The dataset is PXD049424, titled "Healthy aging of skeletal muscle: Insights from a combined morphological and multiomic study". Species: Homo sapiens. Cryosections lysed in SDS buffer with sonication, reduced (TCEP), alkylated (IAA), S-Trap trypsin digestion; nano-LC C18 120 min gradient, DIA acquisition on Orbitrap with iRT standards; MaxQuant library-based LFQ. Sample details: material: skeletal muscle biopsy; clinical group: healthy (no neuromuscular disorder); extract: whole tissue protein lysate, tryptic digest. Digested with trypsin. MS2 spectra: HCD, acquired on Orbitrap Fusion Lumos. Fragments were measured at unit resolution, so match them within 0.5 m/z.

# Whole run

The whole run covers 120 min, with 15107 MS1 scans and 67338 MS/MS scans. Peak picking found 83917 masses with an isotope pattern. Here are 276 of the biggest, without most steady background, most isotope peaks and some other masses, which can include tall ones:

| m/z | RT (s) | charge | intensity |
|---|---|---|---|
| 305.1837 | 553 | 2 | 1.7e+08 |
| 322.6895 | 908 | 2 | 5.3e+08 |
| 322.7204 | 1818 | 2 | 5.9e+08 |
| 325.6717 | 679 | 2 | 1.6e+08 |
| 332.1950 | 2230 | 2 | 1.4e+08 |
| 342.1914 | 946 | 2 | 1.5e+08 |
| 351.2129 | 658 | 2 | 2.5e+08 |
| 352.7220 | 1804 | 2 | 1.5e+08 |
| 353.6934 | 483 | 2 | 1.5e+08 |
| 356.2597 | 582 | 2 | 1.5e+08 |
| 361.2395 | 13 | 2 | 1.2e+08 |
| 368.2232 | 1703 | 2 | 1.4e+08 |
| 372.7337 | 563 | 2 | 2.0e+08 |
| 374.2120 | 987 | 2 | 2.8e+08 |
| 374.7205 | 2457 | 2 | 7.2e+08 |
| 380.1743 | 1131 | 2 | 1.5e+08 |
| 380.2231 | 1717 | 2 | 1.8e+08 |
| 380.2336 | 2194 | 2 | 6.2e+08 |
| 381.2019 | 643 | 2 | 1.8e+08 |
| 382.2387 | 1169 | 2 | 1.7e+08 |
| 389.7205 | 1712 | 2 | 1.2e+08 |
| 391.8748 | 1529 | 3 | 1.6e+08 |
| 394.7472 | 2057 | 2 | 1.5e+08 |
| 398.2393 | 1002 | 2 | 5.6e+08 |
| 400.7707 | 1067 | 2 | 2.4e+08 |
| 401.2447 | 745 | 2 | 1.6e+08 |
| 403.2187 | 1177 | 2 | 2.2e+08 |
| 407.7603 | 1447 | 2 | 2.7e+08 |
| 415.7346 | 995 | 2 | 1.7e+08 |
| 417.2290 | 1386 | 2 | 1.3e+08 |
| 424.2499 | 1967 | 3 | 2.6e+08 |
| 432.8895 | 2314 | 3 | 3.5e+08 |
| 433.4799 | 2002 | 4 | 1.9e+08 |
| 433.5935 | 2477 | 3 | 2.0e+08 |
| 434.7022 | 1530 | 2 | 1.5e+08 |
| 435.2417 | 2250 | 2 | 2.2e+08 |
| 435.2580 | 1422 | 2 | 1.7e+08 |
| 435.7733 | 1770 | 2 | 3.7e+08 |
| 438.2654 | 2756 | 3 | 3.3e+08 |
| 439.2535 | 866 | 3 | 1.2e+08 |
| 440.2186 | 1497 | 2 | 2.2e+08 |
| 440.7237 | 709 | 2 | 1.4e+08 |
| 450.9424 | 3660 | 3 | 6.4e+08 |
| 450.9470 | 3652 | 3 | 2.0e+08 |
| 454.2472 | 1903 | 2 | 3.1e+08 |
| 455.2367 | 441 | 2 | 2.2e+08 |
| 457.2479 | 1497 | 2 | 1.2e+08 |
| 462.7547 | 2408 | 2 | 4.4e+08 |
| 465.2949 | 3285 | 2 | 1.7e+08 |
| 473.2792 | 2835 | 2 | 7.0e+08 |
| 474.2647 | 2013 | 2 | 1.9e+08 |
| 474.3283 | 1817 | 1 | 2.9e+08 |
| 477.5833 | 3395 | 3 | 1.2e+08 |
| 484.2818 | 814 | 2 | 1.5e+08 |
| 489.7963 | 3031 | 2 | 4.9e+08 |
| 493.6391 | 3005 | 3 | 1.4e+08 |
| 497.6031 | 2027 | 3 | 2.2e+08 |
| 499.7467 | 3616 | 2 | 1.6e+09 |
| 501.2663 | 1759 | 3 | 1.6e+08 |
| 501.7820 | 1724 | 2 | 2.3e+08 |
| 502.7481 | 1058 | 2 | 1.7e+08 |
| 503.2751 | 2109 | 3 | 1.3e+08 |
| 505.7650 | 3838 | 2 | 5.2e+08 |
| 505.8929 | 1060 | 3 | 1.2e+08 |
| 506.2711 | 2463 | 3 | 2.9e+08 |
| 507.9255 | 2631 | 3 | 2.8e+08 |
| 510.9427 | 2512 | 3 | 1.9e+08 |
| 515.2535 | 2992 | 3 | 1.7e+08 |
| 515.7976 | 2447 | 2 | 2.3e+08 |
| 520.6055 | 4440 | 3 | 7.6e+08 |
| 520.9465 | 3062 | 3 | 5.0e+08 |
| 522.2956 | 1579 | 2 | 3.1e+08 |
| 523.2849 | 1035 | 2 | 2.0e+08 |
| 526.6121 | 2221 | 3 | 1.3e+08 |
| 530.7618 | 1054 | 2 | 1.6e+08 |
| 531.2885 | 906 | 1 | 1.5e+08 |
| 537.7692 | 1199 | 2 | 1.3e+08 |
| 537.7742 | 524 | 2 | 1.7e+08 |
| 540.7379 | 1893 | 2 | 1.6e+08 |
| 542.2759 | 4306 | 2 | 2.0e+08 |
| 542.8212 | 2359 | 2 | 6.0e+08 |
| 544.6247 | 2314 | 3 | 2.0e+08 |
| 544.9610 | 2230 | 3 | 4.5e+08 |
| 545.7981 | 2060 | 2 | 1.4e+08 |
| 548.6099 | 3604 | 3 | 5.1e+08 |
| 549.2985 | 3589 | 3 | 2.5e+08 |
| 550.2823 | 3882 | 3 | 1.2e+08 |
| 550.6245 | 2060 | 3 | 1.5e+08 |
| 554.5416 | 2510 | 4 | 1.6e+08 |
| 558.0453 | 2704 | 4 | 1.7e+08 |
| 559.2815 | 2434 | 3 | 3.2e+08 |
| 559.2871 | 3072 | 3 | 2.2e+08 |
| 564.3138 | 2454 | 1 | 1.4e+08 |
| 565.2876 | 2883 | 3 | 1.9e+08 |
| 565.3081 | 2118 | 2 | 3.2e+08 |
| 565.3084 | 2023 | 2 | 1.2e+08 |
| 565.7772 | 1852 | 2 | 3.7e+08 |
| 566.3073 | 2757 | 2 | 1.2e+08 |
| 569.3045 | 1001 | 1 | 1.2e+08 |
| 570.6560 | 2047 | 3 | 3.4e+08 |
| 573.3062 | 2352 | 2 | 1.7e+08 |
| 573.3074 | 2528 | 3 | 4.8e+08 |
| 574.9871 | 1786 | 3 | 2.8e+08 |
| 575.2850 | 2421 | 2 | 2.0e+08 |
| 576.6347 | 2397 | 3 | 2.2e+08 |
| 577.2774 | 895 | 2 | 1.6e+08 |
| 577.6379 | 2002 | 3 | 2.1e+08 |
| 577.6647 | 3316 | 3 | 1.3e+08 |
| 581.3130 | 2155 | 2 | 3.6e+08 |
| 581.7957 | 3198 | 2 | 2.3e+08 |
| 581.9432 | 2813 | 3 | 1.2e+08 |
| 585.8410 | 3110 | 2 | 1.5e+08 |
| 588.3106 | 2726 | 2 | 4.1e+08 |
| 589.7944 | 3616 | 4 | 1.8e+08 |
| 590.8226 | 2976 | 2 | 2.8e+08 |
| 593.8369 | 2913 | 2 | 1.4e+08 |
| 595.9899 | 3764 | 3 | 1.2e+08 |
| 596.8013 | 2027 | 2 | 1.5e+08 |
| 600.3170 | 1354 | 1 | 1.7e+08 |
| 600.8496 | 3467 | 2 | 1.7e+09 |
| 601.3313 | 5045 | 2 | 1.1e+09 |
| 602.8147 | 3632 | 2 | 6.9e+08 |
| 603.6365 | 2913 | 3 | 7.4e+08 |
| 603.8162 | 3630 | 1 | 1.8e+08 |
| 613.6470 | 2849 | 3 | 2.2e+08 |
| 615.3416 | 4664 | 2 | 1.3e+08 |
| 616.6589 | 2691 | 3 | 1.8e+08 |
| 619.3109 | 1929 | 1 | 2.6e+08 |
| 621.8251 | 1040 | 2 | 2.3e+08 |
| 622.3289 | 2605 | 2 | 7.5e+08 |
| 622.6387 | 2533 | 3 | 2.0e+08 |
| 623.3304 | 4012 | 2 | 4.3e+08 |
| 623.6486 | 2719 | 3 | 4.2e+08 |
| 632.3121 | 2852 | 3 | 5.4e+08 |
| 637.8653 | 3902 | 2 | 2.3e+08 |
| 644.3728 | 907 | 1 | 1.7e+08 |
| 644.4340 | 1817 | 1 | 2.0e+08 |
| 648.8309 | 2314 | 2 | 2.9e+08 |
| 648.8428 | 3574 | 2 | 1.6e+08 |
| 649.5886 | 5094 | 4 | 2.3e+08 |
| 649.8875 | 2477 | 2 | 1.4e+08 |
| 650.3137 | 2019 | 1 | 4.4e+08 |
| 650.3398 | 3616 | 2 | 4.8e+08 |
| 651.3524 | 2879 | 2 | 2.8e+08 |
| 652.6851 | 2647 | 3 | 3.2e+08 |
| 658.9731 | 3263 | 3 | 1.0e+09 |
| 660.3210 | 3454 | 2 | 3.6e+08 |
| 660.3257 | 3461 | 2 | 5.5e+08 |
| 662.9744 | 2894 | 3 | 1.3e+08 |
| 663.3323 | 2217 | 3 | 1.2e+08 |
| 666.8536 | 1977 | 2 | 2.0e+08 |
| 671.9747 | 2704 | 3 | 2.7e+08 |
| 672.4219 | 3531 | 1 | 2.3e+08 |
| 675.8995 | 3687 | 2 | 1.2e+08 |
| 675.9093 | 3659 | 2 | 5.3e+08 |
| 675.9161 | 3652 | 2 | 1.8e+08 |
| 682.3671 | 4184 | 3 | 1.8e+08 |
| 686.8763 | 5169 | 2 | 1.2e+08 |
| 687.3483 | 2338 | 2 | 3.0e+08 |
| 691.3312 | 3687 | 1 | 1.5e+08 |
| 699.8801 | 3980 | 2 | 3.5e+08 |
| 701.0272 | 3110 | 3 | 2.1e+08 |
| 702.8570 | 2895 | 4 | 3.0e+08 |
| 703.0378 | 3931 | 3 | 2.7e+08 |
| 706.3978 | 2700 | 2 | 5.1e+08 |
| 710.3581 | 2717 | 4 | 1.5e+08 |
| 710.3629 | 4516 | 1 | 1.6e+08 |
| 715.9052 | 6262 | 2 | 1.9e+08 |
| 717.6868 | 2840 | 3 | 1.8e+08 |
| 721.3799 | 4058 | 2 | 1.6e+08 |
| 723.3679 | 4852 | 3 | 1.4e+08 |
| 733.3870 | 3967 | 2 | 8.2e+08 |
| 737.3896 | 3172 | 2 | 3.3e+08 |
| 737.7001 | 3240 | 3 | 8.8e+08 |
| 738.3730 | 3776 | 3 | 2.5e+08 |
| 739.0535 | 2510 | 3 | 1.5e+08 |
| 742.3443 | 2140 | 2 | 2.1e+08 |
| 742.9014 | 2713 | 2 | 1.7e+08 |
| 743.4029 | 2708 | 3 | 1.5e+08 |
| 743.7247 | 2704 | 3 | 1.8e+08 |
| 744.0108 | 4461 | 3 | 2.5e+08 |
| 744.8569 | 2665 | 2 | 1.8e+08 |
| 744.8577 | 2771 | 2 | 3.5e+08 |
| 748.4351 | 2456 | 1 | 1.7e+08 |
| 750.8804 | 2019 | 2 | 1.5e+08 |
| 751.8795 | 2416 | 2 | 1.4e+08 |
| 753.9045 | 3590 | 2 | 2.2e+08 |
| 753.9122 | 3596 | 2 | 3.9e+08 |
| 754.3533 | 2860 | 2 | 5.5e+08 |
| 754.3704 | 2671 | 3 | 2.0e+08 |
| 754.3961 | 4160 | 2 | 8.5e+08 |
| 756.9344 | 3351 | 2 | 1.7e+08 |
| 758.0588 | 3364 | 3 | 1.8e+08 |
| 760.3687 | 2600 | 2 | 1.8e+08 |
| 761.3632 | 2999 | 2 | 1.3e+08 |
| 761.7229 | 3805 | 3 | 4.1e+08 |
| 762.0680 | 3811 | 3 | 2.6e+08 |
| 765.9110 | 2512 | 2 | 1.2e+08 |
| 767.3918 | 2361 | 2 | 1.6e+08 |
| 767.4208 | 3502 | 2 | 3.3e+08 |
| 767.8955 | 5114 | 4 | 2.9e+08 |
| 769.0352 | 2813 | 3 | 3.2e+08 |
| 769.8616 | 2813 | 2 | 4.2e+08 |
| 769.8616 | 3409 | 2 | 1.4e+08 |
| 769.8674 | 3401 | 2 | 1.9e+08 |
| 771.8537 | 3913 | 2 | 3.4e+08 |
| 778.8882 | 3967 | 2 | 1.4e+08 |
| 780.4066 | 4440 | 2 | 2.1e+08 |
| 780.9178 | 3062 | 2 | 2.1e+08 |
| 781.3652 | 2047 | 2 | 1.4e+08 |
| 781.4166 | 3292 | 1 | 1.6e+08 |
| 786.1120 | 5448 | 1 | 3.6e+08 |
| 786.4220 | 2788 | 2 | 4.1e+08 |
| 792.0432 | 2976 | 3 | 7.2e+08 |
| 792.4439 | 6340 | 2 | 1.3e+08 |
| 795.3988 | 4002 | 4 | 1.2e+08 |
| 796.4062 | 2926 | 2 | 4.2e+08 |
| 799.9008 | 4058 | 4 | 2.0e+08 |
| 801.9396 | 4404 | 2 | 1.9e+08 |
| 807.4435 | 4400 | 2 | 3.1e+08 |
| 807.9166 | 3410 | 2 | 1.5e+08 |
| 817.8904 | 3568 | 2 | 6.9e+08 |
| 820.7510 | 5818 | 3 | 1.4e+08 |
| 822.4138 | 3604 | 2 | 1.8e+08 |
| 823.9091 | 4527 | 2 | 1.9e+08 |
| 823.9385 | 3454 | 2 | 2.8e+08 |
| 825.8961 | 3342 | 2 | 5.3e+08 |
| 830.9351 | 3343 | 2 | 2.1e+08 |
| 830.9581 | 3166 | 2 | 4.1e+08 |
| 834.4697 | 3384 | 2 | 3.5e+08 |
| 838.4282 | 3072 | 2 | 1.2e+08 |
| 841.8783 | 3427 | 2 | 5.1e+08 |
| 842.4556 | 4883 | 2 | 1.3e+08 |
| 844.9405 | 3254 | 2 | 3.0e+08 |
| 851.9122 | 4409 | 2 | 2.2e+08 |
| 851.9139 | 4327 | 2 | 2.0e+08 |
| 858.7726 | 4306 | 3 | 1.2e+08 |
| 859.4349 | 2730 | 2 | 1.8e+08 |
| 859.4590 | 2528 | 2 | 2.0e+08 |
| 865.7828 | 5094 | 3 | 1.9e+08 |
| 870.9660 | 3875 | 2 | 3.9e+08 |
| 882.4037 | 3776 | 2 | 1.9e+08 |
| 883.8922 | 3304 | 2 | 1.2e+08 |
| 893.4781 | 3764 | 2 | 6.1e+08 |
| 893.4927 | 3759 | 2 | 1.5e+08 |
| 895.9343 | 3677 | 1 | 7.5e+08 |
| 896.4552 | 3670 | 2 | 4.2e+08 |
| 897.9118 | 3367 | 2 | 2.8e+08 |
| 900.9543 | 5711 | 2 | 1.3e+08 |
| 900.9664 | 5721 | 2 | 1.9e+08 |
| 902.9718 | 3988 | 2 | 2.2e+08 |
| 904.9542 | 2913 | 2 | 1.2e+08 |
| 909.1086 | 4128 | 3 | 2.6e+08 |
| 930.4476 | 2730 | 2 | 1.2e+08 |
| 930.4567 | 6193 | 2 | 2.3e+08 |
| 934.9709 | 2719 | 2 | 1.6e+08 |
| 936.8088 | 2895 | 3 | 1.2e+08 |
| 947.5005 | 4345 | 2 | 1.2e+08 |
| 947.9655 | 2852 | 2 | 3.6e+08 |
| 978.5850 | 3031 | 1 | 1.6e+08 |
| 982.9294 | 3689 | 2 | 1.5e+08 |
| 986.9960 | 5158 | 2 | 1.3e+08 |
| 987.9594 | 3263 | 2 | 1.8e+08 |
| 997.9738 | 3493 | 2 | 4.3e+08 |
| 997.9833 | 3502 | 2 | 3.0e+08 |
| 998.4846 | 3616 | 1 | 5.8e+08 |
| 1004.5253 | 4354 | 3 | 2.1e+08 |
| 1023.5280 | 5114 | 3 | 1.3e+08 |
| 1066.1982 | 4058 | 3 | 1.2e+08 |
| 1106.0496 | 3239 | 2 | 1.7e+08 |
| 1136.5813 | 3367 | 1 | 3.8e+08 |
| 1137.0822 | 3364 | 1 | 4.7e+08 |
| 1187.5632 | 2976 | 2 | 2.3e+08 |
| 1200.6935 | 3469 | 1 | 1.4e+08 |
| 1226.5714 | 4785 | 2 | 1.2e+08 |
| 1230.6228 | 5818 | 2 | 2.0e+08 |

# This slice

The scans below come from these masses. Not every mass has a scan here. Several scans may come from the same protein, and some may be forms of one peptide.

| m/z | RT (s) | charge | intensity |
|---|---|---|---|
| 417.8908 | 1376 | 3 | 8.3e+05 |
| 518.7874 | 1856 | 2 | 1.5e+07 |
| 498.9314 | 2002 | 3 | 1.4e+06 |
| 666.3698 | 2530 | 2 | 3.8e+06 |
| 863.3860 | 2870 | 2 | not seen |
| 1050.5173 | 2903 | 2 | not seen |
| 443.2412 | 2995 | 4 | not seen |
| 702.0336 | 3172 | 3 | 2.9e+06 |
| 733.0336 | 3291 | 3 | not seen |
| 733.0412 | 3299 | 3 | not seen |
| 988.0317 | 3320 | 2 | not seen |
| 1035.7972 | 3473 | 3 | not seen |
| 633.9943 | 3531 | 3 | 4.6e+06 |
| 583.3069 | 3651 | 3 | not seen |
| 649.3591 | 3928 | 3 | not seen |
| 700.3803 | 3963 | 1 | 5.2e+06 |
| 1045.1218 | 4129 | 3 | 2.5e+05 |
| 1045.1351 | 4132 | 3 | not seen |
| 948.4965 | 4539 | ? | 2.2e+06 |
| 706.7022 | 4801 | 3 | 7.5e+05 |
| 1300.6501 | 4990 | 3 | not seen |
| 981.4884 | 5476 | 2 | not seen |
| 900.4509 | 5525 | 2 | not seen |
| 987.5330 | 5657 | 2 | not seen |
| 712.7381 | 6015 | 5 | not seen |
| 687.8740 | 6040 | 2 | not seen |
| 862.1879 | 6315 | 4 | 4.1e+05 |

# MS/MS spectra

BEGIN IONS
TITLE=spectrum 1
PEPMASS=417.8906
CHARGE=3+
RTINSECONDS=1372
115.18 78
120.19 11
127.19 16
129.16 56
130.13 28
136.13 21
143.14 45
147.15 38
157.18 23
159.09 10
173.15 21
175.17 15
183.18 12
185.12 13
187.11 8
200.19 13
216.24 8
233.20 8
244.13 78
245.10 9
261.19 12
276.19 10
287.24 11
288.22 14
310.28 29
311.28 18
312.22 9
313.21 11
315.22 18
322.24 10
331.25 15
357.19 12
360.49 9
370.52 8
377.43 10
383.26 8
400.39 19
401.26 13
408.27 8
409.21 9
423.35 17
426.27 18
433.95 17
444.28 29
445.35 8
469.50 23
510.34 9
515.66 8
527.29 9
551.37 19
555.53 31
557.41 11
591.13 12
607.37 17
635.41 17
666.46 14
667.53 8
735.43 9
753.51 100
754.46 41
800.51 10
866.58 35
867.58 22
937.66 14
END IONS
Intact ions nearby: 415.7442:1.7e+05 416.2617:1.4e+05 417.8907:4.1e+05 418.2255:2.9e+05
Proposed peptides: {"AAGDALSDKLYK": "confident"}
Protein: Nebulin (NEB, P20929)
Assigned peaks: 147.15 y1 +K, 310.28 y2 +Y, 423.35 y3 +L, 551.37 y4 +K, 666.46 y5 +D, 753.51 y6 +S, 377.43 y6^2+, 866.58 y7 +L, 433.95 y7^2+, 937.66 y8 +A, 469.50 y8^2+, 555.53 y10^2+ +GD, 370.52 y10^3+, 591.13 y11^2+ +A, 143.14 b2 +AA, 200.19 b3 +G, 315.22 b4 +D, 129.16 y1-18, 115.18 a2, 287.24 a4, 136.13 imm. Y, 754.46 y6 isotope, 867.58 y7 isotope

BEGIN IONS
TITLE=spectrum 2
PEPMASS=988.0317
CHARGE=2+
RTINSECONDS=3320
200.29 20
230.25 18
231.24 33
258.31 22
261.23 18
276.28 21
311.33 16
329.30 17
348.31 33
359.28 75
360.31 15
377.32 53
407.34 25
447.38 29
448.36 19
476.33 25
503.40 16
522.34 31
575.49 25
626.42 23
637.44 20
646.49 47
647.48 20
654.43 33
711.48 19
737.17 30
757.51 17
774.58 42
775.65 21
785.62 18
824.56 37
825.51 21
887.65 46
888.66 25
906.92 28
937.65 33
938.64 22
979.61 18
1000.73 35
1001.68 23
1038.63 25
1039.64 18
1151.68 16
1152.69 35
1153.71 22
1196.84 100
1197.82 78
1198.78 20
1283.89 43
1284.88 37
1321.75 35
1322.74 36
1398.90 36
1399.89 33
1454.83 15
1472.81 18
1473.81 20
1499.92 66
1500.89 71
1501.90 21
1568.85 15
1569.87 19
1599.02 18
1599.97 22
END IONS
Proposed peptides: {"FTQVTDSPVLLQAQVNSK": "confident"}
Protein: Nebulin (NEB, P20929)
Assigned peaks: 348.31 y3 +NSK, 447.38 y4 +V, 575.49 y5 +Q, 646.49 y6 +A, 774.58 y7 +Q, 887.65 y8 +L, 1000.73 y9 +L, 1196.84 y11 +PV, 1283.89 y12 +S, 1398.90 y13 +D, 1499.92 y14 +T, 1599.02 y15 +V, 377.32 b3 +FTQ, 476.33 b4 +V, 757.51 y7-17, 231.24 b2-18, 359.28 b3-18, 1599.97 a15, 647.48 y6 isotope, 775.65 y7 isotope, 888.66 y8 isotope, 1001.68 y9 isotope, 1197.82 y11 isotope, 1284.88 y12 isotope, 1399.89 y13 isotope

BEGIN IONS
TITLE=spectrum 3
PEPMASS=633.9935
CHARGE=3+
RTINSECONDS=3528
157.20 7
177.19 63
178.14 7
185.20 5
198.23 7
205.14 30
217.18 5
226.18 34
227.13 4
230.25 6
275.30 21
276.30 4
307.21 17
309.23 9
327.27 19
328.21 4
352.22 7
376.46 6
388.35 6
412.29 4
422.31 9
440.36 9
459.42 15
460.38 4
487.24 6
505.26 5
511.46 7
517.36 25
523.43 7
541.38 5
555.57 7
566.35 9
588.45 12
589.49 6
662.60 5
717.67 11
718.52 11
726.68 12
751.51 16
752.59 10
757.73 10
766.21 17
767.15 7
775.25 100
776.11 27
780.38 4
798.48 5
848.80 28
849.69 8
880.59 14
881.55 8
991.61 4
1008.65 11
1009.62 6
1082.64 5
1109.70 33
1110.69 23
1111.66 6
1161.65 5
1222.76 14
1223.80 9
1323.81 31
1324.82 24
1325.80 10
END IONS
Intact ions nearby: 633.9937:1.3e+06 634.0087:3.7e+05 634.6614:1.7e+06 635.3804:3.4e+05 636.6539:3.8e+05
Proposed peptides: {"GFFPQTITQEYEAIKK": "probable"}
Protein: Nebulin (NEB, P20929)
Assigned peaks: 275.30 y2 +KK, 388.35 y3 +I, 459.42 y4 +A, 230.25 y4^2+, 588.45 y5 +E, 751.51 y6 +Y, 376.46 y6^2+, 880.59 y7 +E, 1008.65 y8 +Q, 1109.70 y9 +T, 555.57 y9^2+, 1222.76 y10 +I, 1323.81 y11 +T, 662.60 y11^2+, 726.68 y12^2+ +Q, 775.25 y13^2+ +P, 517.36 y13^3+, 848.80 y14^2+ +F, 205.14 b2 +GF, 352.22 b3 +F, 991.61 y8-17, 717.67 y12-18^2+, 766.21 y13-18^2+, 177.19 a2, 566.35 b10-18^2+ or y14^3+, 460.38 y4 isotope, 589.49 y5 isotope, 752.59 y6 isotope, 881.55 y7 isotope, 1009.62 y8 isotope, 1110.69 y9 isotope, 1223.80 y10 isotope, 1324.82 y11 isotope

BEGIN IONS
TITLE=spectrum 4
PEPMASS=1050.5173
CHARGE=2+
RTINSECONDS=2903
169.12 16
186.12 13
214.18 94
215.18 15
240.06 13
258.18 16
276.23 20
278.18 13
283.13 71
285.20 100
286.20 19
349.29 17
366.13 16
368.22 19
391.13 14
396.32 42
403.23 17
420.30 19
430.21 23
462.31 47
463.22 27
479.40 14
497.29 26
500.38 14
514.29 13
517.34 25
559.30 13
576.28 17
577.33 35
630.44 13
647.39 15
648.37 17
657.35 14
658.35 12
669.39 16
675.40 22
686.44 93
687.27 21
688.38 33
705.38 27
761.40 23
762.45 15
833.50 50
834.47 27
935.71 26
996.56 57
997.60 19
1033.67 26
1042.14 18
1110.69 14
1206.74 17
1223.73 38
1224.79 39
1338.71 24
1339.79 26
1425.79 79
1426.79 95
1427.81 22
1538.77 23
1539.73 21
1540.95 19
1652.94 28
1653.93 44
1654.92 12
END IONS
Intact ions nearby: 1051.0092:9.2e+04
Proposed peptides: {"VNAYNLSDNLYKQDWEK": "probable"}
Protein: Nebulin (NEB, P20929)
Assigned peaks: 276.23 y2 +EK, 462.31 y3 +W, 577.33 y4 +D, 705.38 y5 +Q, 833.50 y6 +K, 996.56 y7 +Y, 1223.73 y9 +NL, 1338.71 y10 +D, 1425.79 y11 +S, 1538.77 y12 +L, 1652.94 y13 +N, 214.18 b2 +VN, 285.20 b3 +A, 675.40 b6 +YNL, 762.45 b7 +S, 258.18 y2-18, 559.30 y4-18, 688.38 y5-17, 1206.74 y9-17, 430.21 b4-18, 657.35 b6-18, 186.12 a2, 420.30 a4, 647.39 a6, 834.47 y6 isotope, 997.60 y7 isotope, 1539.73 y12 isotope

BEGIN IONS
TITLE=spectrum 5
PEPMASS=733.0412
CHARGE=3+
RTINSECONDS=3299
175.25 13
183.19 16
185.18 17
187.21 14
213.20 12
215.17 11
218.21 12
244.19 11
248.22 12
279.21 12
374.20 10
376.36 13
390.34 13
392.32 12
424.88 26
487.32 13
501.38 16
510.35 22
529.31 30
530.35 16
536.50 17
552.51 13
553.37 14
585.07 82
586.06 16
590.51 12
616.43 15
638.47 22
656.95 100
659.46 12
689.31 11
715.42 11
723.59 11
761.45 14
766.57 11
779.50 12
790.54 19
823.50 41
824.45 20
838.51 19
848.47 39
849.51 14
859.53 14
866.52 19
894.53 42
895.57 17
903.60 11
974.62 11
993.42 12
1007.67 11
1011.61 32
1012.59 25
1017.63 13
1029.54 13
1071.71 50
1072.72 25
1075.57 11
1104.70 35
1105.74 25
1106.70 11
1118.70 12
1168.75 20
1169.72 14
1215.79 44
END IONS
Proposed peptides: {"[Formyl]-HILHSYSYPPDSINVDLAK": "probable"}
Protein: Nebulin (NEB, P20929)
Assigned peaks: 218.21 y2 +AK, 659.46 y6, 859.53 y8 +SI, 974.62 y9 +D, 1071.71 y10 +P, 536.50 y10^2+, 1168.75 y11 +P, 585.07 y11^2+, 903.60 y16^2+, 279.21 b2 +[Formyl]-HI, 392.32 b3 +L, 529.31 b4 +H, 616.43 b5 +S, 779.50 b6 +Y, 390.34 b6^2+, 866.52 b7 +S, 1029.54 b8 +Y, 894.53 y16-18^2+, 848.47 b7-18, 1011.61 b8-18, 838.51 a7, 849.51 b7-18 isotope, 1012.59 b8-18 isotope, 1072.72 y10 isotope, 1169.72 y11 isotope

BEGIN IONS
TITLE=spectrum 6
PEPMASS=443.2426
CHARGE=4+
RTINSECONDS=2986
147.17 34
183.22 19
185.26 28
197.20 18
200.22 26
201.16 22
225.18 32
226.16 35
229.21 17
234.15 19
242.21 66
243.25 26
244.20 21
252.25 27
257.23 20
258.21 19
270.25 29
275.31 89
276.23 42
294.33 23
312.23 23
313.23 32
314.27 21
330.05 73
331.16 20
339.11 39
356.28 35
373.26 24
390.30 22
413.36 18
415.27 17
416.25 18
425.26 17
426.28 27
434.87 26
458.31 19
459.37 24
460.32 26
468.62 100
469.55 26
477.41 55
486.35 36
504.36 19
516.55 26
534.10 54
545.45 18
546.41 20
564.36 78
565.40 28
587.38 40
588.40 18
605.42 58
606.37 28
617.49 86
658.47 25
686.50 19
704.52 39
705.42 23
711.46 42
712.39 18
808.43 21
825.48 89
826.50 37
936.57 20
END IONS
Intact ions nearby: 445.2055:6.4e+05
Proposed peptides: {"FKLDTVLQNFSSDKK": "confident"}
Protein: Nebulin (NEB, P20929)
Assigned peaks: 147.17 y1 +K, 275.31 y2 +K, 390.30 y3 +D, 564.36 y5 +SS, 711.46 y6 +F, 825.48 y7 +N, 413.36 y7^2+, 534.10 y9^2+ +LQ, 504.36 b4, 605.42 b5 +T, 704.52 b6 +V, 257.23 y2-18, 373.26 y3-17, 459.37 y4-18, 460.32 y4-17, 546.41 y5-18, 808.43 y7-17, 936.57 y8-17, 486.35 b4-18, 587.38 b5-18, 686.50 b6-18, 356.28 y9^3+ or y6^2+, 477.41 y4 or y8^2+, 565.40 y5 isotope, 606.37 b5 isotope, 705.42 b6 isotope, 712.39 y6 isotope, 826.50 y7 isotope

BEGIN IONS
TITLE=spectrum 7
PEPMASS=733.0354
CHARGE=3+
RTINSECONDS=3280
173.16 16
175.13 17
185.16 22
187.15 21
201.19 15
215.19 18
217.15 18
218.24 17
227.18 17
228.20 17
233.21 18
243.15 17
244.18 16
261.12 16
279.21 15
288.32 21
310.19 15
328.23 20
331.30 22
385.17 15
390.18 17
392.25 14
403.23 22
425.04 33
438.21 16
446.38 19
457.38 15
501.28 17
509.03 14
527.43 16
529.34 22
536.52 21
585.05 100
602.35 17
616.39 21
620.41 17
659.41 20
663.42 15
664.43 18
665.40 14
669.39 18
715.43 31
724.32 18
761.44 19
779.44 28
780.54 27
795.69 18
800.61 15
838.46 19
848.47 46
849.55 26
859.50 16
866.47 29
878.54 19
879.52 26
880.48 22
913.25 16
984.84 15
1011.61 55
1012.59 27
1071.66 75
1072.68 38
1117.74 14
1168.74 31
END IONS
Proposed peptides: unknown

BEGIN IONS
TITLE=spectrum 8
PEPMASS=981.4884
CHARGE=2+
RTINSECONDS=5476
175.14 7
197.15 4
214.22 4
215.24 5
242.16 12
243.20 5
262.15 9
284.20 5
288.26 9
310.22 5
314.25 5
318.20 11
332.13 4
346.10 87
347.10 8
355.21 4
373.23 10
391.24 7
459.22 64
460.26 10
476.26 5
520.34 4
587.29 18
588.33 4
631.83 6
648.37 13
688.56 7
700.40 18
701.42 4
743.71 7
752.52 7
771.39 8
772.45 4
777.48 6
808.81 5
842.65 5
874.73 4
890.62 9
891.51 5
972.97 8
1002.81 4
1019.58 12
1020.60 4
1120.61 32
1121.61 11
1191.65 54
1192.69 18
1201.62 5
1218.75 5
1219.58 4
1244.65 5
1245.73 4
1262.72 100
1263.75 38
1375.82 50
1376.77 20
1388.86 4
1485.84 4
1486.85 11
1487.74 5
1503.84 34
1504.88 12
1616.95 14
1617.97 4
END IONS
Proposed peptides: {"[Formyl]-SVMLQIAATELEKEESR": "probable"}
Protein: Troponin I, fast skeletal muscle (TNNI2, P48788)
Assigned peaks: 175.14 y1 +R, 262.15 y2 +S, 391.24 y3 +E, 520.34 y4 +E, 648.37 y5 +K, 777.48 y6 +E, 890.62 y7 +L, 1019.58 y8 +E, 1120.61 y9 +T, 1191.65 y10 +A, 1262.72 y11 +A, 631.83 y11^2+, 1375.82 y12 +I, 688.56 y12^2+, 1503.84 y13 +Q, 752.52 y13^2+, 1616.95 y14 +L, 874.73 y15^2+ +M, 215.24 b2 +[Formyl]-SV, 346.10 b3 +M, 459.22 b4 +L, 587.29 b5 +Q, 700.40 b6 +I, 771.39 b7 +A, 842.65 b8 +A, 373.23 y3-18, 1244.65 y11-18, 1485.84 y13-18, 1486.85 y13-17, 197.15 b2-18, 318.20 a3, 460.26 b4 isotope, 588.33 b5 isotope, 701.42 b6 isotope, 772.45 b7 isotope, 891.51 y7 isotope, 1020.60 y8 isotope, 1121.61 y9 isotope, 1192.69 y10 isotope, 1263.75 y11 isotope, 1376.77 y12 isotope, 1487.74 y13-17 isotope, 1504.88 y13 isotope, 1617.97 y14 isotope

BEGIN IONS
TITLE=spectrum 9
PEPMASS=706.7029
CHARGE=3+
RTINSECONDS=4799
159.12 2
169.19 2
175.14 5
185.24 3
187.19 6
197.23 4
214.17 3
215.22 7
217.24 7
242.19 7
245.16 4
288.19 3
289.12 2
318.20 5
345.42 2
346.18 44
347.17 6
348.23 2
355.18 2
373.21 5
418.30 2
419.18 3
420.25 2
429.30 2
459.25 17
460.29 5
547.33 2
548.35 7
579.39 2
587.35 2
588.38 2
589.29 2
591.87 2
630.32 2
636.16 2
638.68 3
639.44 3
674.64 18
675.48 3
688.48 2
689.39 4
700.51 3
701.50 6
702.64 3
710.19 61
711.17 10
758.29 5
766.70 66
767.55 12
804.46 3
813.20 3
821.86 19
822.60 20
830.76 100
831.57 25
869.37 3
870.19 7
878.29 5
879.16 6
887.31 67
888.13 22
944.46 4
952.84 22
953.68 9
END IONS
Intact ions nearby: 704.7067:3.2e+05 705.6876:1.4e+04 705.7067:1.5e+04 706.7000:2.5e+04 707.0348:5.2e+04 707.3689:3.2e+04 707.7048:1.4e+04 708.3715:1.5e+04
Relative to scan 8, this peptide measures about 156.12 Da heavier. The peaks in common include that scan's b2, b3, b4, b5, b6 and y1. Moved by the same mass, divided by the ion's charge: that scan's y2 to 418.30 (y3 here), y3 to 547.33 (y4 here), y5 to 804.46 (y6 here), y11^2+ to 710.19 (y12^2+ here), y12^2+ to 766.70 (y13^2+ here).
Proposed peptides: {"[Formyl]-SVMLQIAATELEKEESRR": "probable"}
Protein: Troponin I, fast skeletal muscle (TNNI2, P48788)
Assigned peaks: 175.14 y1 +R, 418.30 y3 +SR, 547.33 y4 +E, 804.46 y6 +KE, 588.38 y9^2+ +ELE, 674.64 y11^2+ +AT, 710.19 y12^2+ +A, 766.70 y13^2+ +I, 830.76 y14^2+ +Q, 887.31 y15^2+ +L, 952.84 y16^2+ +M, 215.22 b2 +[Formyl]-SV, 346.18 b3 +M, 459.25 b4 +L, 587.35 b5 +Q, 700.51 b6 +I, 187.19 a2, 318.20 a3, 821.86 y14-18^2+ or y14-17^2+, 460.29 b4 isotope

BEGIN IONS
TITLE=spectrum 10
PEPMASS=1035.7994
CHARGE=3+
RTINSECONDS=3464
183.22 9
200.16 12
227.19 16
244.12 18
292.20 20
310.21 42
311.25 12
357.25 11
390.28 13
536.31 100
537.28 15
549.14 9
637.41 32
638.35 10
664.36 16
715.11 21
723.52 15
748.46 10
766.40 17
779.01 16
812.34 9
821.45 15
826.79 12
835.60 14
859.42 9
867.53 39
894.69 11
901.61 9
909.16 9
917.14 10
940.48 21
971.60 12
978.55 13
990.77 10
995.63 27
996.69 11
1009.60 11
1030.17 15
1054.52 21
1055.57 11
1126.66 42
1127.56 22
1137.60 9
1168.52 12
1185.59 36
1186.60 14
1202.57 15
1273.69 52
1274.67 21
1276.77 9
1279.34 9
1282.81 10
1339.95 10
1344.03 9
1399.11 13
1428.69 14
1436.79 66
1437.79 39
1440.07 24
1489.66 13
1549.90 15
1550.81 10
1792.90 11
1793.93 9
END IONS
Proposed peptides: {"KYQEDFENMKDQIYFMQTETPEYK": "confident"}
Protein: Nebulin (NEB, P20929)
Assigned peaks: 310.21 y2 +YK, 536.31 y4 +PE, 637.41 y5 +T, 766.40 y6 +E, 867.53 y7 +T, 995.63 y8 +Q, 1126.66 y9 +M, 1273.69 y10 +F, 1436.79 y11 +Y, 1549.90 y12 +I, 1792.90 y14 +DQ, 1279.34 y20^2+, 1344.03 y21^2+ +E, 292.20 b2 +KY, 664.36 b5 +QED, 940.48 b7 +FE, 1054.52 b8 +N, 1185.59 b9 +M, 1428.69 b11 +KD, 715.11 b11^2+, 779.01 b12^2+ +Q, 835.60 b13^2+ +I, 917.14 b14^2+ +Y, 990.77 b15^2+ +F, 748.46 y6-18, 978.55 y8-17, 1168.52 b9-17, 1276.77 b20-18^2+, 1030.17 precursor-18^3+, 537.28 y4 isotope, 638.35 y5 isotope, 996.69 y8 isotope, 1055.57 b8 isotope, 1127.56 y9 isotope, 1186.60 b9 isotope, 1274.67 y10 isotope, 1437.79 y11 isotope, 1550.81 y12 isotope, 1793.93 y14 isotope

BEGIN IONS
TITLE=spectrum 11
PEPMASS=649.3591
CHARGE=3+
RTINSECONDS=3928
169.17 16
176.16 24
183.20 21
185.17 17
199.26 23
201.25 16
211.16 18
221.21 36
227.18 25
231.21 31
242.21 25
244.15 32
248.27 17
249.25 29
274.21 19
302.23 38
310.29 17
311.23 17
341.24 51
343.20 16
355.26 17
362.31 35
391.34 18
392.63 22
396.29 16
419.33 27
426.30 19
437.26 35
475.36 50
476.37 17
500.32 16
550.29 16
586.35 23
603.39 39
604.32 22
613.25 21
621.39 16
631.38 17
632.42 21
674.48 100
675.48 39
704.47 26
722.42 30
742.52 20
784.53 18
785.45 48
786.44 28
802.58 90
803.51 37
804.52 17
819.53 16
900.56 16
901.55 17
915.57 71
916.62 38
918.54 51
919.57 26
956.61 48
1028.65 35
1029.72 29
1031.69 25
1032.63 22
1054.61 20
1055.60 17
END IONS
Proposed peptides: {"FTAVTDSPVLLQAQLNTK": "confident"}
Protein: Nebulin (NEB, P20929)
Assigned peaks: 248.27 y2 +TK, 362.31 y3 +N, 475.36 y4 +L, 603.39 y5 +Q, 674.48 y6 +A, 802.58 y7 +Q, 915.57 y8 +L, 1028.65 y9 +L, 613.25 y11^2+ +PV, 249.25 b2 +FT, 419.33 b4 +AV, 722.42 b7 +TDS, 819.53 b8 +P, 918.54 b9 +V, 1031.69 b10 +L, 586.35 y5-17, 785.45 y7-17, 221.21 a2, 391.34 a4, 231.21 b2-18 or y2-17, 302.23 b3-18 or y5^2+, 476.37 y4 isotope, 675.48 y6 isotope, 786.44 y7-17 isotope, 803.51 y7 isotope, 916.62 y8 isotope, 919.57 b9 isotope

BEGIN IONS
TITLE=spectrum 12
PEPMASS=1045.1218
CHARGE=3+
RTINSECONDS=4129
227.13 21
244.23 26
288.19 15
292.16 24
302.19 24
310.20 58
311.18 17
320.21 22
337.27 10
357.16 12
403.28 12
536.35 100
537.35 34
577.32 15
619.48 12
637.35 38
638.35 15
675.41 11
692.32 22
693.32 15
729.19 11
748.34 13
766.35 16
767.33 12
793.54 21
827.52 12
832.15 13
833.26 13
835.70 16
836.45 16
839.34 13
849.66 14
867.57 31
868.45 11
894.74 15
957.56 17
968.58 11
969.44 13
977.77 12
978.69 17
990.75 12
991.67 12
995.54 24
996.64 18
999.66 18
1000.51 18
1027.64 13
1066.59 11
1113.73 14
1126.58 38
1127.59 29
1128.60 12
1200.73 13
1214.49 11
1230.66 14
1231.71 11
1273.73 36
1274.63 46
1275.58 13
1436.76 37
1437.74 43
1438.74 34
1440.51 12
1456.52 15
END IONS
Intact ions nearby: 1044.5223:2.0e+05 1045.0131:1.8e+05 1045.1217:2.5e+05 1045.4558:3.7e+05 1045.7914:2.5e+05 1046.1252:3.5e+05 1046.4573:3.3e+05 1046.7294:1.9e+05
Compared with scan 10, the neutral mass is about 27.97 Da heavier. Shared peaks include scan 10's y4, y5, y6, y7, y8, y9, y10 and y11. Moved by the same mass, divided by the ion's charge: scan 10's b2 to 320.21, b5 to 692.32, b7 to 968.58, b11 to 1456.52, b13^2+ to 849.66.
Proposed peptides: {"[Formyl]-KYQEDFENMKDQIYFMQTETPEYK": "likely", "K[Formyl]YQEDFENMKDQIYFMQTETPEYK": "unlikely"}
Protein: Nebulin (NEB, P20929)
Assigned peaks (best match): 310.20 y2 +YK, 536.35 y4 +PE, 637.35 y5 +T, 766.35 y6 +E, 867.57 y7 +T, 995.54 y8 +Q, 1126.58 y9 +M, 1273.73 y10 +F, 1436.76 y11 +Y, 320.21 b2 +[Formyl]-KY, 577.32 b4 +QE, 692.32 b5 +D, 968.58 b7 +FE, 1456.52 b11, 849.66 b13^2+ +QI, 302.19 b2-18, 675.41 b5-17, 292.16 a2 or y2-18, 839.34 b6 or y13^2+, 537.35 y4 isotope, 638.35 y5 isotope, 868.45 y7 isotope, 996.64 y8 isotope, 1127.59 y9 isotope

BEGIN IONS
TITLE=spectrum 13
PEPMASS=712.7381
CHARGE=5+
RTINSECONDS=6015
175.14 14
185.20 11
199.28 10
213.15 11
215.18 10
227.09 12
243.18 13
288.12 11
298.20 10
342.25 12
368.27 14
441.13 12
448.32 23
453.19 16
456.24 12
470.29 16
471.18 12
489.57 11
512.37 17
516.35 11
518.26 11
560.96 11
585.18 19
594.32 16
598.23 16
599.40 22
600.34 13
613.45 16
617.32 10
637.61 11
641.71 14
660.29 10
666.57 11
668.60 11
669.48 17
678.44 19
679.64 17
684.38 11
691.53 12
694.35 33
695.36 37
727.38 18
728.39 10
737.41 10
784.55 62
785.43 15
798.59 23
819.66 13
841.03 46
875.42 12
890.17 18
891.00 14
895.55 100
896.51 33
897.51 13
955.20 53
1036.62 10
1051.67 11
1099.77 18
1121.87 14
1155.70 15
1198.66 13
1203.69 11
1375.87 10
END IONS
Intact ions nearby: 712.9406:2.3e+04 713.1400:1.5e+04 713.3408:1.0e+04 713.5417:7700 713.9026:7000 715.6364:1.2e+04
Proposed peptides: {"HGEGGHYHYDTTPDIVEYLGYFLPAEFLYR": "confident"}
Protein: Ester hydrolase C11orf54 (C11orf54, Q9H0W9)
Assigned peaks: 175.14 y1 +R, 598.23 y4 +FLY, 727.38 y5 +E, 798.59 y6 +A, 895.55 y7 +P, 448.32 y7^2+, 1155.70 y9 +FL, 1375.87 y11 +GY, 288.12 b6^2+, 875.42 b8 +YH, 678.44 b12^2+, 784.55 b14^2+ +PD, 841.03 b15^2+ +I, 594.32 b16^3+ +V, 955.20 b17^2+ +E, 1036.62 b18^2+ +Y, 691.53 b18^3+, 1121.87 b20^2+ +LG, 728.39 y5 isotope, 896.51 y7 isotope

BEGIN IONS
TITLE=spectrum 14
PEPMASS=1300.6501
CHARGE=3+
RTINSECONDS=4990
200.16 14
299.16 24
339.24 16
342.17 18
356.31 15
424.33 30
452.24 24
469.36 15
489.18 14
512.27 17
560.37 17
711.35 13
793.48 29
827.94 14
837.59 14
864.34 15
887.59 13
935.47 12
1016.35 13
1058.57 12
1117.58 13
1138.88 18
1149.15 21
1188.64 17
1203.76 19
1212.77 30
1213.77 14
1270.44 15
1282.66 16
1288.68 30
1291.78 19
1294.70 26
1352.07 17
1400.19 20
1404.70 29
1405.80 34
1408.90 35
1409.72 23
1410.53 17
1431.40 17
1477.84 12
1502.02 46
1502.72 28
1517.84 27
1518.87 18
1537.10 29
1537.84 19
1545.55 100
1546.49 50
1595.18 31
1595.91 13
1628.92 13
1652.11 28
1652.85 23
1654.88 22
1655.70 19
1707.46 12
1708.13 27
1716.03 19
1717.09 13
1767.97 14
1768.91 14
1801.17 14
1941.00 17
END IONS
Proposed peptides: unidentified

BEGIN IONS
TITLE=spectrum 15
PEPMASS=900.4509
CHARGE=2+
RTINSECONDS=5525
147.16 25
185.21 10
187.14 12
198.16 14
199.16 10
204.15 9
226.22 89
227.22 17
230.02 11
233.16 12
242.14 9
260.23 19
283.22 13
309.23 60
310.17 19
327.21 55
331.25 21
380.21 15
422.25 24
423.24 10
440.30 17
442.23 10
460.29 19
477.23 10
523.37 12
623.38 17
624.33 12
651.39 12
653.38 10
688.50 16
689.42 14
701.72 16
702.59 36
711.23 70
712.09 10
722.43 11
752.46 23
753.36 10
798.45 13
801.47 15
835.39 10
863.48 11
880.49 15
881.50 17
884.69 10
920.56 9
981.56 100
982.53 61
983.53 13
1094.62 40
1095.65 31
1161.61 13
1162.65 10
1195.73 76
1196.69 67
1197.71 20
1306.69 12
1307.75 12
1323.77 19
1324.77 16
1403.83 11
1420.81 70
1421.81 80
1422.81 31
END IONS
Proposed peptides: {"[Formyl]-GFFPQTITQEYEAIK": "likely"}
Protein: Nebulin (NEB, P20929), if the peptide is right
Assigned peaks: 147.16 y1 +K, 260.23 y2 +I, 331.25 y3 +A, 460.29 y4 +E, 623.38 y5 +Y, 752.46 y6 +E, 880.49 y7 +Q, 981.56 y8 +T, 1094.62 y9 +I, 1195.73 y10 +T, 1323.77 y11 +Q, 1420.81 y12 +P, 711.23 y12^2+, 233.16 b2 +[Formyl]-GF, 380.21 b3 +F, 477.23 b4 +P, 920.56 b8, 242.14 y2-18, 442.23 y4-18, 863.48 y7-17, 1306.69 y11-17, 801.47 b7-18, 753.36 y6 isotope, 982.53 y8 isotope, 1095.65 y9 isotope, 1196.69 y10 isotope, 1307.75 y11-17 isotope, 1324.77 y11 isotope

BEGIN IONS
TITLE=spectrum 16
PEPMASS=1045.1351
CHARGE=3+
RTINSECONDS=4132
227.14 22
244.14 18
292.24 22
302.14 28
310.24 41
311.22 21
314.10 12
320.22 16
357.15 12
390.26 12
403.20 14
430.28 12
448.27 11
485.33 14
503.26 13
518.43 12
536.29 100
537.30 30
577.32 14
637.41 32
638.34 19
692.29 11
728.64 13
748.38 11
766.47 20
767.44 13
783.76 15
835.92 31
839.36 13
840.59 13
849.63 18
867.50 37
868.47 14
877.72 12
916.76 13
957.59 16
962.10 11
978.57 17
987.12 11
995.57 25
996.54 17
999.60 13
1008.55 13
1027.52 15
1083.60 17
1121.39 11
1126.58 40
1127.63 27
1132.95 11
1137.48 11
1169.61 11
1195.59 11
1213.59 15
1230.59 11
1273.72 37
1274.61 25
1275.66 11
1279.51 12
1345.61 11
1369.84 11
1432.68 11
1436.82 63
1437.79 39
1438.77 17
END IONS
Relative to scan 10, this peptide measures about 28.01 Da heavier. Recurring here: scan 10's y4, y5, y6, y7, y8, y9, y10 and y11. Moved by the same mass, divided by the ion's charge: that scan's b2 to 320.22, b5 to 692.29, b9 to 1213.59, b13^2+ to 849.63.
Proposed peptides: {"[Formyl]-KYQEDFENMKDQIYFMQTETPEYK": "likely", "K[Formyl]YQEDFENMKDQIYFMQTETPEYK": "unlikely"}
Protein: Nebulin (NEB, P20929)
Assigned peaks (best match): 310.24 y2 +YK, 536.29 y4 +PE, 637.41 y5 +T, 766.47 y6 +E, 867.50 y7 +T, 995.57 y8 +Q, 1126.58 y9 +M, 1273.72 y10 +F, 1436.82 y11 +Y, 1083.60 y17^2+, 320.22 b2 +[Formyl]-KY, 448.27 b3 +Q, 577.32 b4 +E, 692.29 b5 +D, 1213.59 b9, 849.63 b13^2+, 978.57 y8-17, 302.14 b2-18, 430.28 b3-18, 1195.59 b9-18, 292.24 a2 or y2-18, 839.36 b6 or y13^2+, 537.30 y4 isotope, 767.44 y6 isotope, 868.47 y7 isotope, 996.54 y8 isotope, 1127.63 y9 isotope, 1274.61 y10 isotope, 1437.79 y11 isotope

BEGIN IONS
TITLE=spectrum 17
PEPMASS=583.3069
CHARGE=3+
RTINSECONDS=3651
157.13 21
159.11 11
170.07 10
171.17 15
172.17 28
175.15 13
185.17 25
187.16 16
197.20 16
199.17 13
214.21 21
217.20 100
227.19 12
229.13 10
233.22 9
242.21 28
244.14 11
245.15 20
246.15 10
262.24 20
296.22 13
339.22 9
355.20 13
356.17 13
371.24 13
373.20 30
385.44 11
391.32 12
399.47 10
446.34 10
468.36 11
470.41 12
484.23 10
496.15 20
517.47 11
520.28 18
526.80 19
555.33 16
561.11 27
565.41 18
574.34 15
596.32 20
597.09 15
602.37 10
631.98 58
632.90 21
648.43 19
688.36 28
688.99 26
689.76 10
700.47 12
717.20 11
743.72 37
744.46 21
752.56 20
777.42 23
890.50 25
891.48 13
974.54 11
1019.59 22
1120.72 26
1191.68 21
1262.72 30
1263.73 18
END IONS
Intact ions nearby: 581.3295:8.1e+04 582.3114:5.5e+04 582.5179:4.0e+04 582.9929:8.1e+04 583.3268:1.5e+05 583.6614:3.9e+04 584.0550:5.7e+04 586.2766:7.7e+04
Relative to scan 8, this peptide measures about 214.06 Da lighter. Shared peaks include scan 8's y7, y8, y9, y10, y11, y11^2+, y12^2+ and y13^2+.
Proposed peptides: {"MLQIAATELEKEESR": "probable"}
Protein: Troponin I, fast skeletal muscle (TNNI2, P48788)
Assigned peaks: 175.15 y1 +R, 262.24 y2 +S, 391.32 y3 +E, 520.28 y4 +E, 648.43 y5 +K, 777.42 y6 +E, 890.50 y7 +L, 1019.59 y8 +E, 1120.72 y9 +T, 561.11 y9^2+, 1191.68 y10 +A, 596.32 y10^2+, 1262.72 y11 +A, 631.98 y11^2+, 688.36 y12^2+ +I, 752.56 y13^2+ +Q, 227.19 b2-18, 468.36 b4-18, 217.20 a2, 245.15 b2 or y2-17, 373.20 b3 or y3-18, 743.72 b13^2+ or y13-18^2+, 891.48 y7 isotope, 1263.73 y11 isotope

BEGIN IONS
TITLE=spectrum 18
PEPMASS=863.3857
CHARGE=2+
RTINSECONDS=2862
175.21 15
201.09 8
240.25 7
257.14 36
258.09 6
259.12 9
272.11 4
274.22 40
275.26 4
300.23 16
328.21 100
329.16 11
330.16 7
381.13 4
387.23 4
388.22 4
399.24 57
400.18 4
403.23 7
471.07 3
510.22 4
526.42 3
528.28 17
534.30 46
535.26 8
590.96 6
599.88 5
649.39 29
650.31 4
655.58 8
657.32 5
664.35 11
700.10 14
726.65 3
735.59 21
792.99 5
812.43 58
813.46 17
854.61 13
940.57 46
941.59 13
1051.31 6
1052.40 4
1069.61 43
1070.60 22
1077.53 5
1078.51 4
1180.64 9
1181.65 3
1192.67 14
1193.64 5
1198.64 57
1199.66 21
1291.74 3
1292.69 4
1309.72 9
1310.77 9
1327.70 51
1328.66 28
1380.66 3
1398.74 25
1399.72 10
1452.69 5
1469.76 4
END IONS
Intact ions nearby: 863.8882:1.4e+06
Proposed peptides: {"[Formyl]-IDAAEEEKYDMEVR": "probable"}
Protein: Troponin I, fast skeletal muscle (TNNI2, P48788)
Assigned peaks: 175.21 y1 +R, 274.22 y2 +V, 403.23 y3 +E, 534.30 y4 +M, 649.39 y5 +D, 812.43 y6 +Y, 940.57 y7 +K, 1069.61 y8 +E, 1198.64 y9 +E, 599.88 y9^2+, 1327.70 y10 +E, 664.35 y10^2+, 1398.74 y11 +A, 700.10 y11^2+, 1469.76 y12 +A, 735.59 y12^2+, 792.99 y13^2+ +D, 257.14 b2 +[Formyl]-ID, 328.21 b3 +A, 399.24 b4 +A, 528.28 b5 +E, 657.32 b6 +E, 1077.53 b9 +EKY, 1192.67 b10 +D, 526.42 y8-18^2+, 1180.64 y9-18, 590.96 y9-18^2+, 1309.72 y10-18, 655.58 y10-18^2+, 1380.66 y11-18, 381.13 b4-18, 510.22 b5-18, 300.23 a3, 854.61 precursor-18^2+, 400.18 b4 isotope, 535.26 y4 isotope, 650.31 y5 isotope, 813.46 y6 isotope, 941.59 y7 isotope, 1070.60 y8 isotope, 1193.64 b10 isotope, 1199.66 y9 isotope, 1310.77 y10-18 isotope, 1328.66 y10 isotope, 1399.72 y11 isotope

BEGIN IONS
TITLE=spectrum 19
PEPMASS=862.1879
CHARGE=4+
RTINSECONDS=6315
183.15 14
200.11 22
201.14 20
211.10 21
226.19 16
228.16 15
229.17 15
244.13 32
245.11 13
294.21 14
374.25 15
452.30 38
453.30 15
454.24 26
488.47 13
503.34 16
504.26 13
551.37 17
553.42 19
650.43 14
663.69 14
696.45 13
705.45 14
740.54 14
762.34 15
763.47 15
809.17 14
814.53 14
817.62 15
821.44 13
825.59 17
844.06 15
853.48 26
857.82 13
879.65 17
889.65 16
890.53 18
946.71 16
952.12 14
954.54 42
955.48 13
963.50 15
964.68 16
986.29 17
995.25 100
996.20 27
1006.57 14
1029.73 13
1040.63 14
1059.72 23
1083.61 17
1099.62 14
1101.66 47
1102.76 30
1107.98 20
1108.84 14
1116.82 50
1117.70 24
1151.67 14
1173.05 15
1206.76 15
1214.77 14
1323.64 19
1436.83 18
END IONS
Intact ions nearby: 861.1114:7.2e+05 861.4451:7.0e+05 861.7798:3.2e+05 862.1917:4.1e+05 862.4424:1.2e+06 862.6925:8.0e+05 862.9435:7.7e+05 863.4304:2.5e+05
Proposed peptides: {"KPLIPFEEFINEPLNEVLEMDKDYTFFK": "confident"}
Protein: Ubiquitin-protein ligase E3A (UBE3A, Q05086)
Assigned peaks: 294.21 y2 +FK, 705.45 y5 +YTF, 1323.64 y10, 1436.83 y11 +L, 946.71 y15^2+, 995.25 y16^2+ +P, 1059.72 y17^2+ +E, 1116.82 y18^2+ +N, 1173.05 y19^2+ +I, 226.19 b2 +KP, 452.30 b4 +LI, 696.45 b6 +PF, 954.54 b8 +EE, 1101.66 b9 +F, 551.37 b9^2+, 1214.77 b10 +I, 1083.61 b9-18, 825.59 b7 or b14-18^2+, 857.82 precursor-18^4+, 453.30 b4 isotope, 955.48 b8 isotope, 1102.76 b9 isotope

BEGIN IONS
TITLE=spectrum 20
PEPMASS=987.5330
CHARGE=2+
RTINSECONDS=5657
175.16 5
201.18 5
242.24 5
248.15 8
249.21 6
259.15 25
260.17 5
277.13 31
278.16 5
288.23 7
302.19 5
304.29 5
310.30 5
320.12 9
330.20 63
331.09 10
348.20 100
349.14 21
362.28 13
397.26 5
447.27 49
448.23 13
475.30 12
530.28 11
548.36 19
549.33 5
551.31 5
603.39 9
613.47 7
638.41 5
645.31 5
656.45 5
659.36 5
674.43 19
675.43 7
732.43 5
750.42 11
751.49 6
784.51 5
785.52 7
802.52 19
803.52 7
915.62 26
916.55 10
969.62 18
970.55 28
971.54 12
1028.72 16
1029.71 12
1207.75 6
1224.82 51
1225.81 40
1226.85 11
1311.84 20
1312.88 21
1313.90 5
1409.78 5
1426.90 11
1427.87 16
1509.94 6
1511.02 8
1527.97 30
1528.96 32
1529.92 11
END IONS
Relative to scan 11, the neutral mass is about 28.00 Da heavier. The peaks in common include that scan's y2, y3, y4, y5, y6, y7, y8 and y9. Moved by the same mass: that scan's b2 to 277.13, b4 to 447.27, b7 to 750.42.
Proposed peptides: {"[Formyl]-FTAVTDSPVLLQAQLNTK": "probable"}
Protein: Nebulin (NEB, P20929)
Assigned peaks: 248.15 y2 +TK, 362.28 y3 +N, 475.30 y4 +L, 603.39 y5 +Q, 674.43 y6 +A, 802.52 y7 +Q, 915.62 y8 +L, 1028.72 y9 +L, 1224.82 y11 +PV, 1311.84 y12 +S, 1426.90 y13 +D, 1527.97 y14 +T, 277.13 b2 +[Formyl]-FT, 348.20 b3 +A, 447.27 b4 +V, 548.36 b5 +T, 750.42 b7 +DS, 784.51 y7-18, 785.52 y7-17, 1207.75 y11-17, 1409.78 y13-17, 1509.94 y14-18, 259.15 b2-18, 330.20 b3-18, 530.28 b5-18, 645.31 b6-18, 732.43 b7-18, 320.12 a3, 448.23 b4 isotope, 549.33 b5 isotope, 675.43 y6 isotope, 751.49 b7 isotope, 803.52 y7 isotope, 916.55 y8 isotope, 1029.71 y9 isotope, 1225.81 y11 isotope, 1528.96 y14 isotope

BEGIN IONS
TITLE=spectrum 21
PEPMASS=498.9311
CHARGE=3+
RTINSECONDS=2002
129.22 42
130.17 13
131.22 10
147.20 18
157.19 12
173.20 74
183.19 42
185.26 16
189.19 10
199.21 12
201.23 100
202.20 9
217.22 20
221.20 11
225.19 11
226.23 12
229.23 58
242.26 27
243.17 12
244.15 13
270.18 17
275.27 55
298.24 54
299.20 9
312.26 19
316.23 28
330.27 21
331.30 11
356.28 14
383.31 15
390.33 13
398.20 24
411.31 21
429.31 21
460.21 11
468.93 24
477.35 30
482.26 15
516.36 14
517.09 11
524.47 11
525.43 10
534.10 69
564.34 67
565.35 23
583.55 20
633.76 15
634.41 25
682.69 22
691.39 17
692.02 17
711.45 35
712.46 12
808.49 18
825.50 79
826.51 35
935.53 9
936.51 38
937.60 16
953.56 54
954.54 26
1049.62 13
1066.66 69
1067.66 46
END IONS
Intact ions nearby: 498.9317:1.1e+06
Against scan 6, this peptide measures about 275.17 Da lighter. Recurring here: scan 6's y1, y2, y3, y5, y6, y7 and y9^2+. Moved by the same mass: that scan's b4 to 229.23 (b2 here), b5 to 330.27 (b3 here), b6 to 429.31 (b4 here).
Proposed peptides: {"LDTVLQNFSSDKK": "confident"}
Protein: Nebulin (NEB, P20929)
Assigned peaks: 147.20 y1 +K, 275.27 y2 +K, 390.33 y3 +D, 477.35 y4 +S, 564.34 y5 +S, 711.45 y6 +F, 825.50 y7 +N, 953.56 y8 +Q, 1066.66 y9 +L, 534.10 y9^2+, 583.55 y10^2+ +V, 691.39 y12^2+ +DT, 229.23 b2 +LD, 330.27 b3 +T, 429.31 b4 +V, 129.22 y1-18, 808.49 y7-17, 935.53 y8-18, 1049.62 y9-17, 312.26 b3-18, 411.31 b4-18, 201.23 a2, 356.28 y6^2+ or y9^3+, 565.35 y5 isotope, 712.46 y6 isotope, 826.51 y7 isotope, 954.54 y8 isotope, 1067.66 y9 isotope

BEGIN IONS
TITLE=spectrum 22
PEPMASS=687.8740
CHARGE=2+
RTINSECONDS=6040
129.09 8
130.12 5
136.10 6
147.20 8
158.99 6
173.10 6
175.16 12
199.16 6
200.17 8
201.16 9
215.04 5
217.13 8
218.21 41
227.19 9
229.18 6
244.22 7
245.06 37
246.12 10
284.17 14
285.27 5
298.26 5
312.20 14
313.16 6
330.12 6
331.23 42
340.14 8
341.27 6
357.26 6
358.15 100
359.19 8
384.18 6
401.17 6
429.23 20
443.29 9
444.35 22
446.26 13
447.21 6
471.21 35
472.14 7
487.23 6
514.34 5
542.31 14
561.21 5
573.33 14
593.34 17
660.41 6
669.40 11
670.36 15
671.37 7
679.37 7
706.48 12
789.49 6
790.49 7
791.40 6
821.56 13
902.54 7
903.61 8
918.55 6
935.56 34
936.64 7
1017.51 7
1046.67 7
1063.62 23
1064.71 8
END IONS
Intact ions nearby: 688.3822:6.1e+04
Proposed peptides: {"[Formyl]-LGLQNDLFSLAR": "probable"}
Protein: Puromycin-sensitive aminopeptidase (NPEPPS, P55786)
Assigned peaks: 175.16 y1 +R, 446.26 y4 +SLA, 593.34 y5 +F, 706.48 y6 +L, 821.56 y7 +D, 935.56 y8 +N, 1063.62 y9 +Q, 199.16 b2 +[Formyl]-LG, 312.20 b3 +L, 669.40 b6 +QND, 229.18 y2-17, 429.23 y4-17, 918.55 y8-17, 284.17 a3, 936.64 y8 isotope, 1064.71 y9 isotope

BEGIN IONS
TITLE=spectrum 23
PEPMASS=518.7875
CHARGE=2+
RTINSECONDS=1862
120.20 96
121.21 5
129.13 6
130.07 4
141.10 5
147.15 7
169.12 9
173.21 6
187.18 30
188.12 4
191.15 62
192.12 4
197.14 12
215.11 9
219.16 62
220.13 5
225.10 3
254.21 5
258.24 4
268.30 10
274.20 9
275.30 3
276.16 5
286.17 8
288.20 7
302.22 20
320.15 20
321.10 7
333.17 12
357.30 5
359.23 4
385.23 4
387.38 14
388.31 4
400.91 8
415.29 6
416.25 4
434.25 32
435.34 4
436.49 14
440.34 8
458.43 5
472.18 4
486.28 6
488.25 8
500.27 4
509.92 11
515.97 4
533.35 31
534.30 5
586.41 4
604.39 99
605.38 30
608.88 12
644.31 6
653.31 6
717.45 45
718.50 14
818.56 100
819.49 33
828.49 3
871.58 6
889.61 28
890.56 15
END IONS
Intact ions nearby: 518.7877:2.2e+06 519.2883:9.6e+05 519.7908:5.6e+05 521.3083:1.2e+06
Proposed peptides: {"AFTLNETLK": "possible"}
Protein: Zinc finger and BTB domain-containing protein 38 (ZBTB38, Q8NAP3), if the peptide is right
Assigned peaks: 147.15 y1 +K, 604.39 y5, 717.45 y6 +L, 359.23 y6^2+, 818.56 y7 +T, 219.16 b2 +AF, 320.15 b3 +T, 129.13 y1-18, 586.41 y5-18, 302.22 b3-18, 415.29 b4-18, 191.15 a2, 509.92 precursor-18^2+, 120.20 imm. F, 605.38 y5 isotope, 718.50 y6 isotope, 819.49 y7 isotope

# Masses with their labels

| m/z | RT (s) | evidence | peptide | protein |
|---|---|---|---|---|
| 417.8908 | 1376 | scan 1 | AAGDALSDKLYK | NEB |
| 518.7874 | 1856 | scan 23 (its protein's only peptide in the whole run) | AFTLNETLK (uncertain) | ZBTB38, if the peptide is right (rests on one peptide) |
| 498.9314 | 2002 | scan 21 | LDTVLQNFSSDKK | NEB |
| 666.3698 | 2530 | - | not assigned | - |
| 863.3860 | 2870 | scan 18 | [Formyl]-IDAAEEEKYDMEVR | TNNI2 |
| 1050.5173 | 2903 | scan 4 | VNAYNLSDNLYKQDWEK | NEB |
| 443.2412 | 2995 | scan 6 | FKLDTVLQNFSSDKK | NEB |
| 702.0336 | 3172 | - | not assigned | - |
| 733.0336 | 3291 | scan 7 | not assigned | - |
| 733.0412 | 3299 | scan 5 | [Formyl]-HILHSYSYPPDSINVDLAK | NEB |
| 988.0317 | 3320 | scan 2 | FTQVTDSPVLLQAQVNSK | NEB |
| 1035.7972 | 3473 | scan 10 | KYQEDFENMKDQIYFMQTETPEYK | NEB |
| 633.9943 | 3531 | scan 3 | GFFPQTITQEYEAIKK | NEB |
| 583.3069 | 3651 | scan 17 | MLQIAATELEKEESR | TNNI2 |
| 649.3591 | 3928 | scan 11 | FTAVTDSPVLLQAQLNTK | NEB |
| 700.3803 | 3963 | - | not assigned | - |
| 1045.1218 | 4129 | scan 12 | [Formyl]-KYQEDFENMKDQIYFMQTETPEYK (site uncertain) | NEB |
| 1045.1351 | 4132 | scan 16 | [Formyl]-KYQEDFENMKDQIYFMQTETPEYK (site uncertain) | NEB |
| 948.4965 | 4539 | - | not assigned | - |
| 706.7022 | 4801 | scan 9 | [Formyl]-SVMLQIAATELEKEESRR | TNNI2 |
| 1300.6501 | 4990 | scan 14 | not assigned | - |
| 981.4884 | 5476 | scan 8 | [Formyl]-SVMLQIAATELEKEESR | TNNI2 |
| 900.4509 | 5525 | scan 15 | [Formyl]-GFFPQTITQEYEAIK (uncertain) | NEB, if the peptide is right |
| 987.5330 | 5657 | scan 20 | [Formyl]-FTAVTDSPVLLQAQLNTK | NEB |
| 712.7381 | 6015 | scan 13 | HGEGGHYHYDTTPDIVEYLGYFLPAEFLYR | C11orf54 |
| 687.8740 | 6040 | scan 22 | [Formyl]-LGLQNDLFSLAR | NPEPPS |
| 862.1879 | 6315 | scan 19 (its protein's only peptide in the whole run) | KPLIPFEEFINEPLNEVLEMDKDYTFFK | UBE3A (rests on one peptide) |

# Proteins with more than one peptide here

- Scans 1, 2, 3, 4, 5, 6, 10, 11, 12, 16, 20 and 21: 9 peptides of Nebulin (NEB, P20929). These scans cover residues 311-334, 377-388, 407-421, 469-484, 502-519, 551-567, 749-766 and 919-937 of its 8525 residues. Scan 15 may belong here too.
- Scans 8, 9, 17 and 18: 4 peptides of Troponin I, fast skeletal muscle (TNNI2, P48788). These scans cover residues 20-37 and 72-85 of its 182 residues.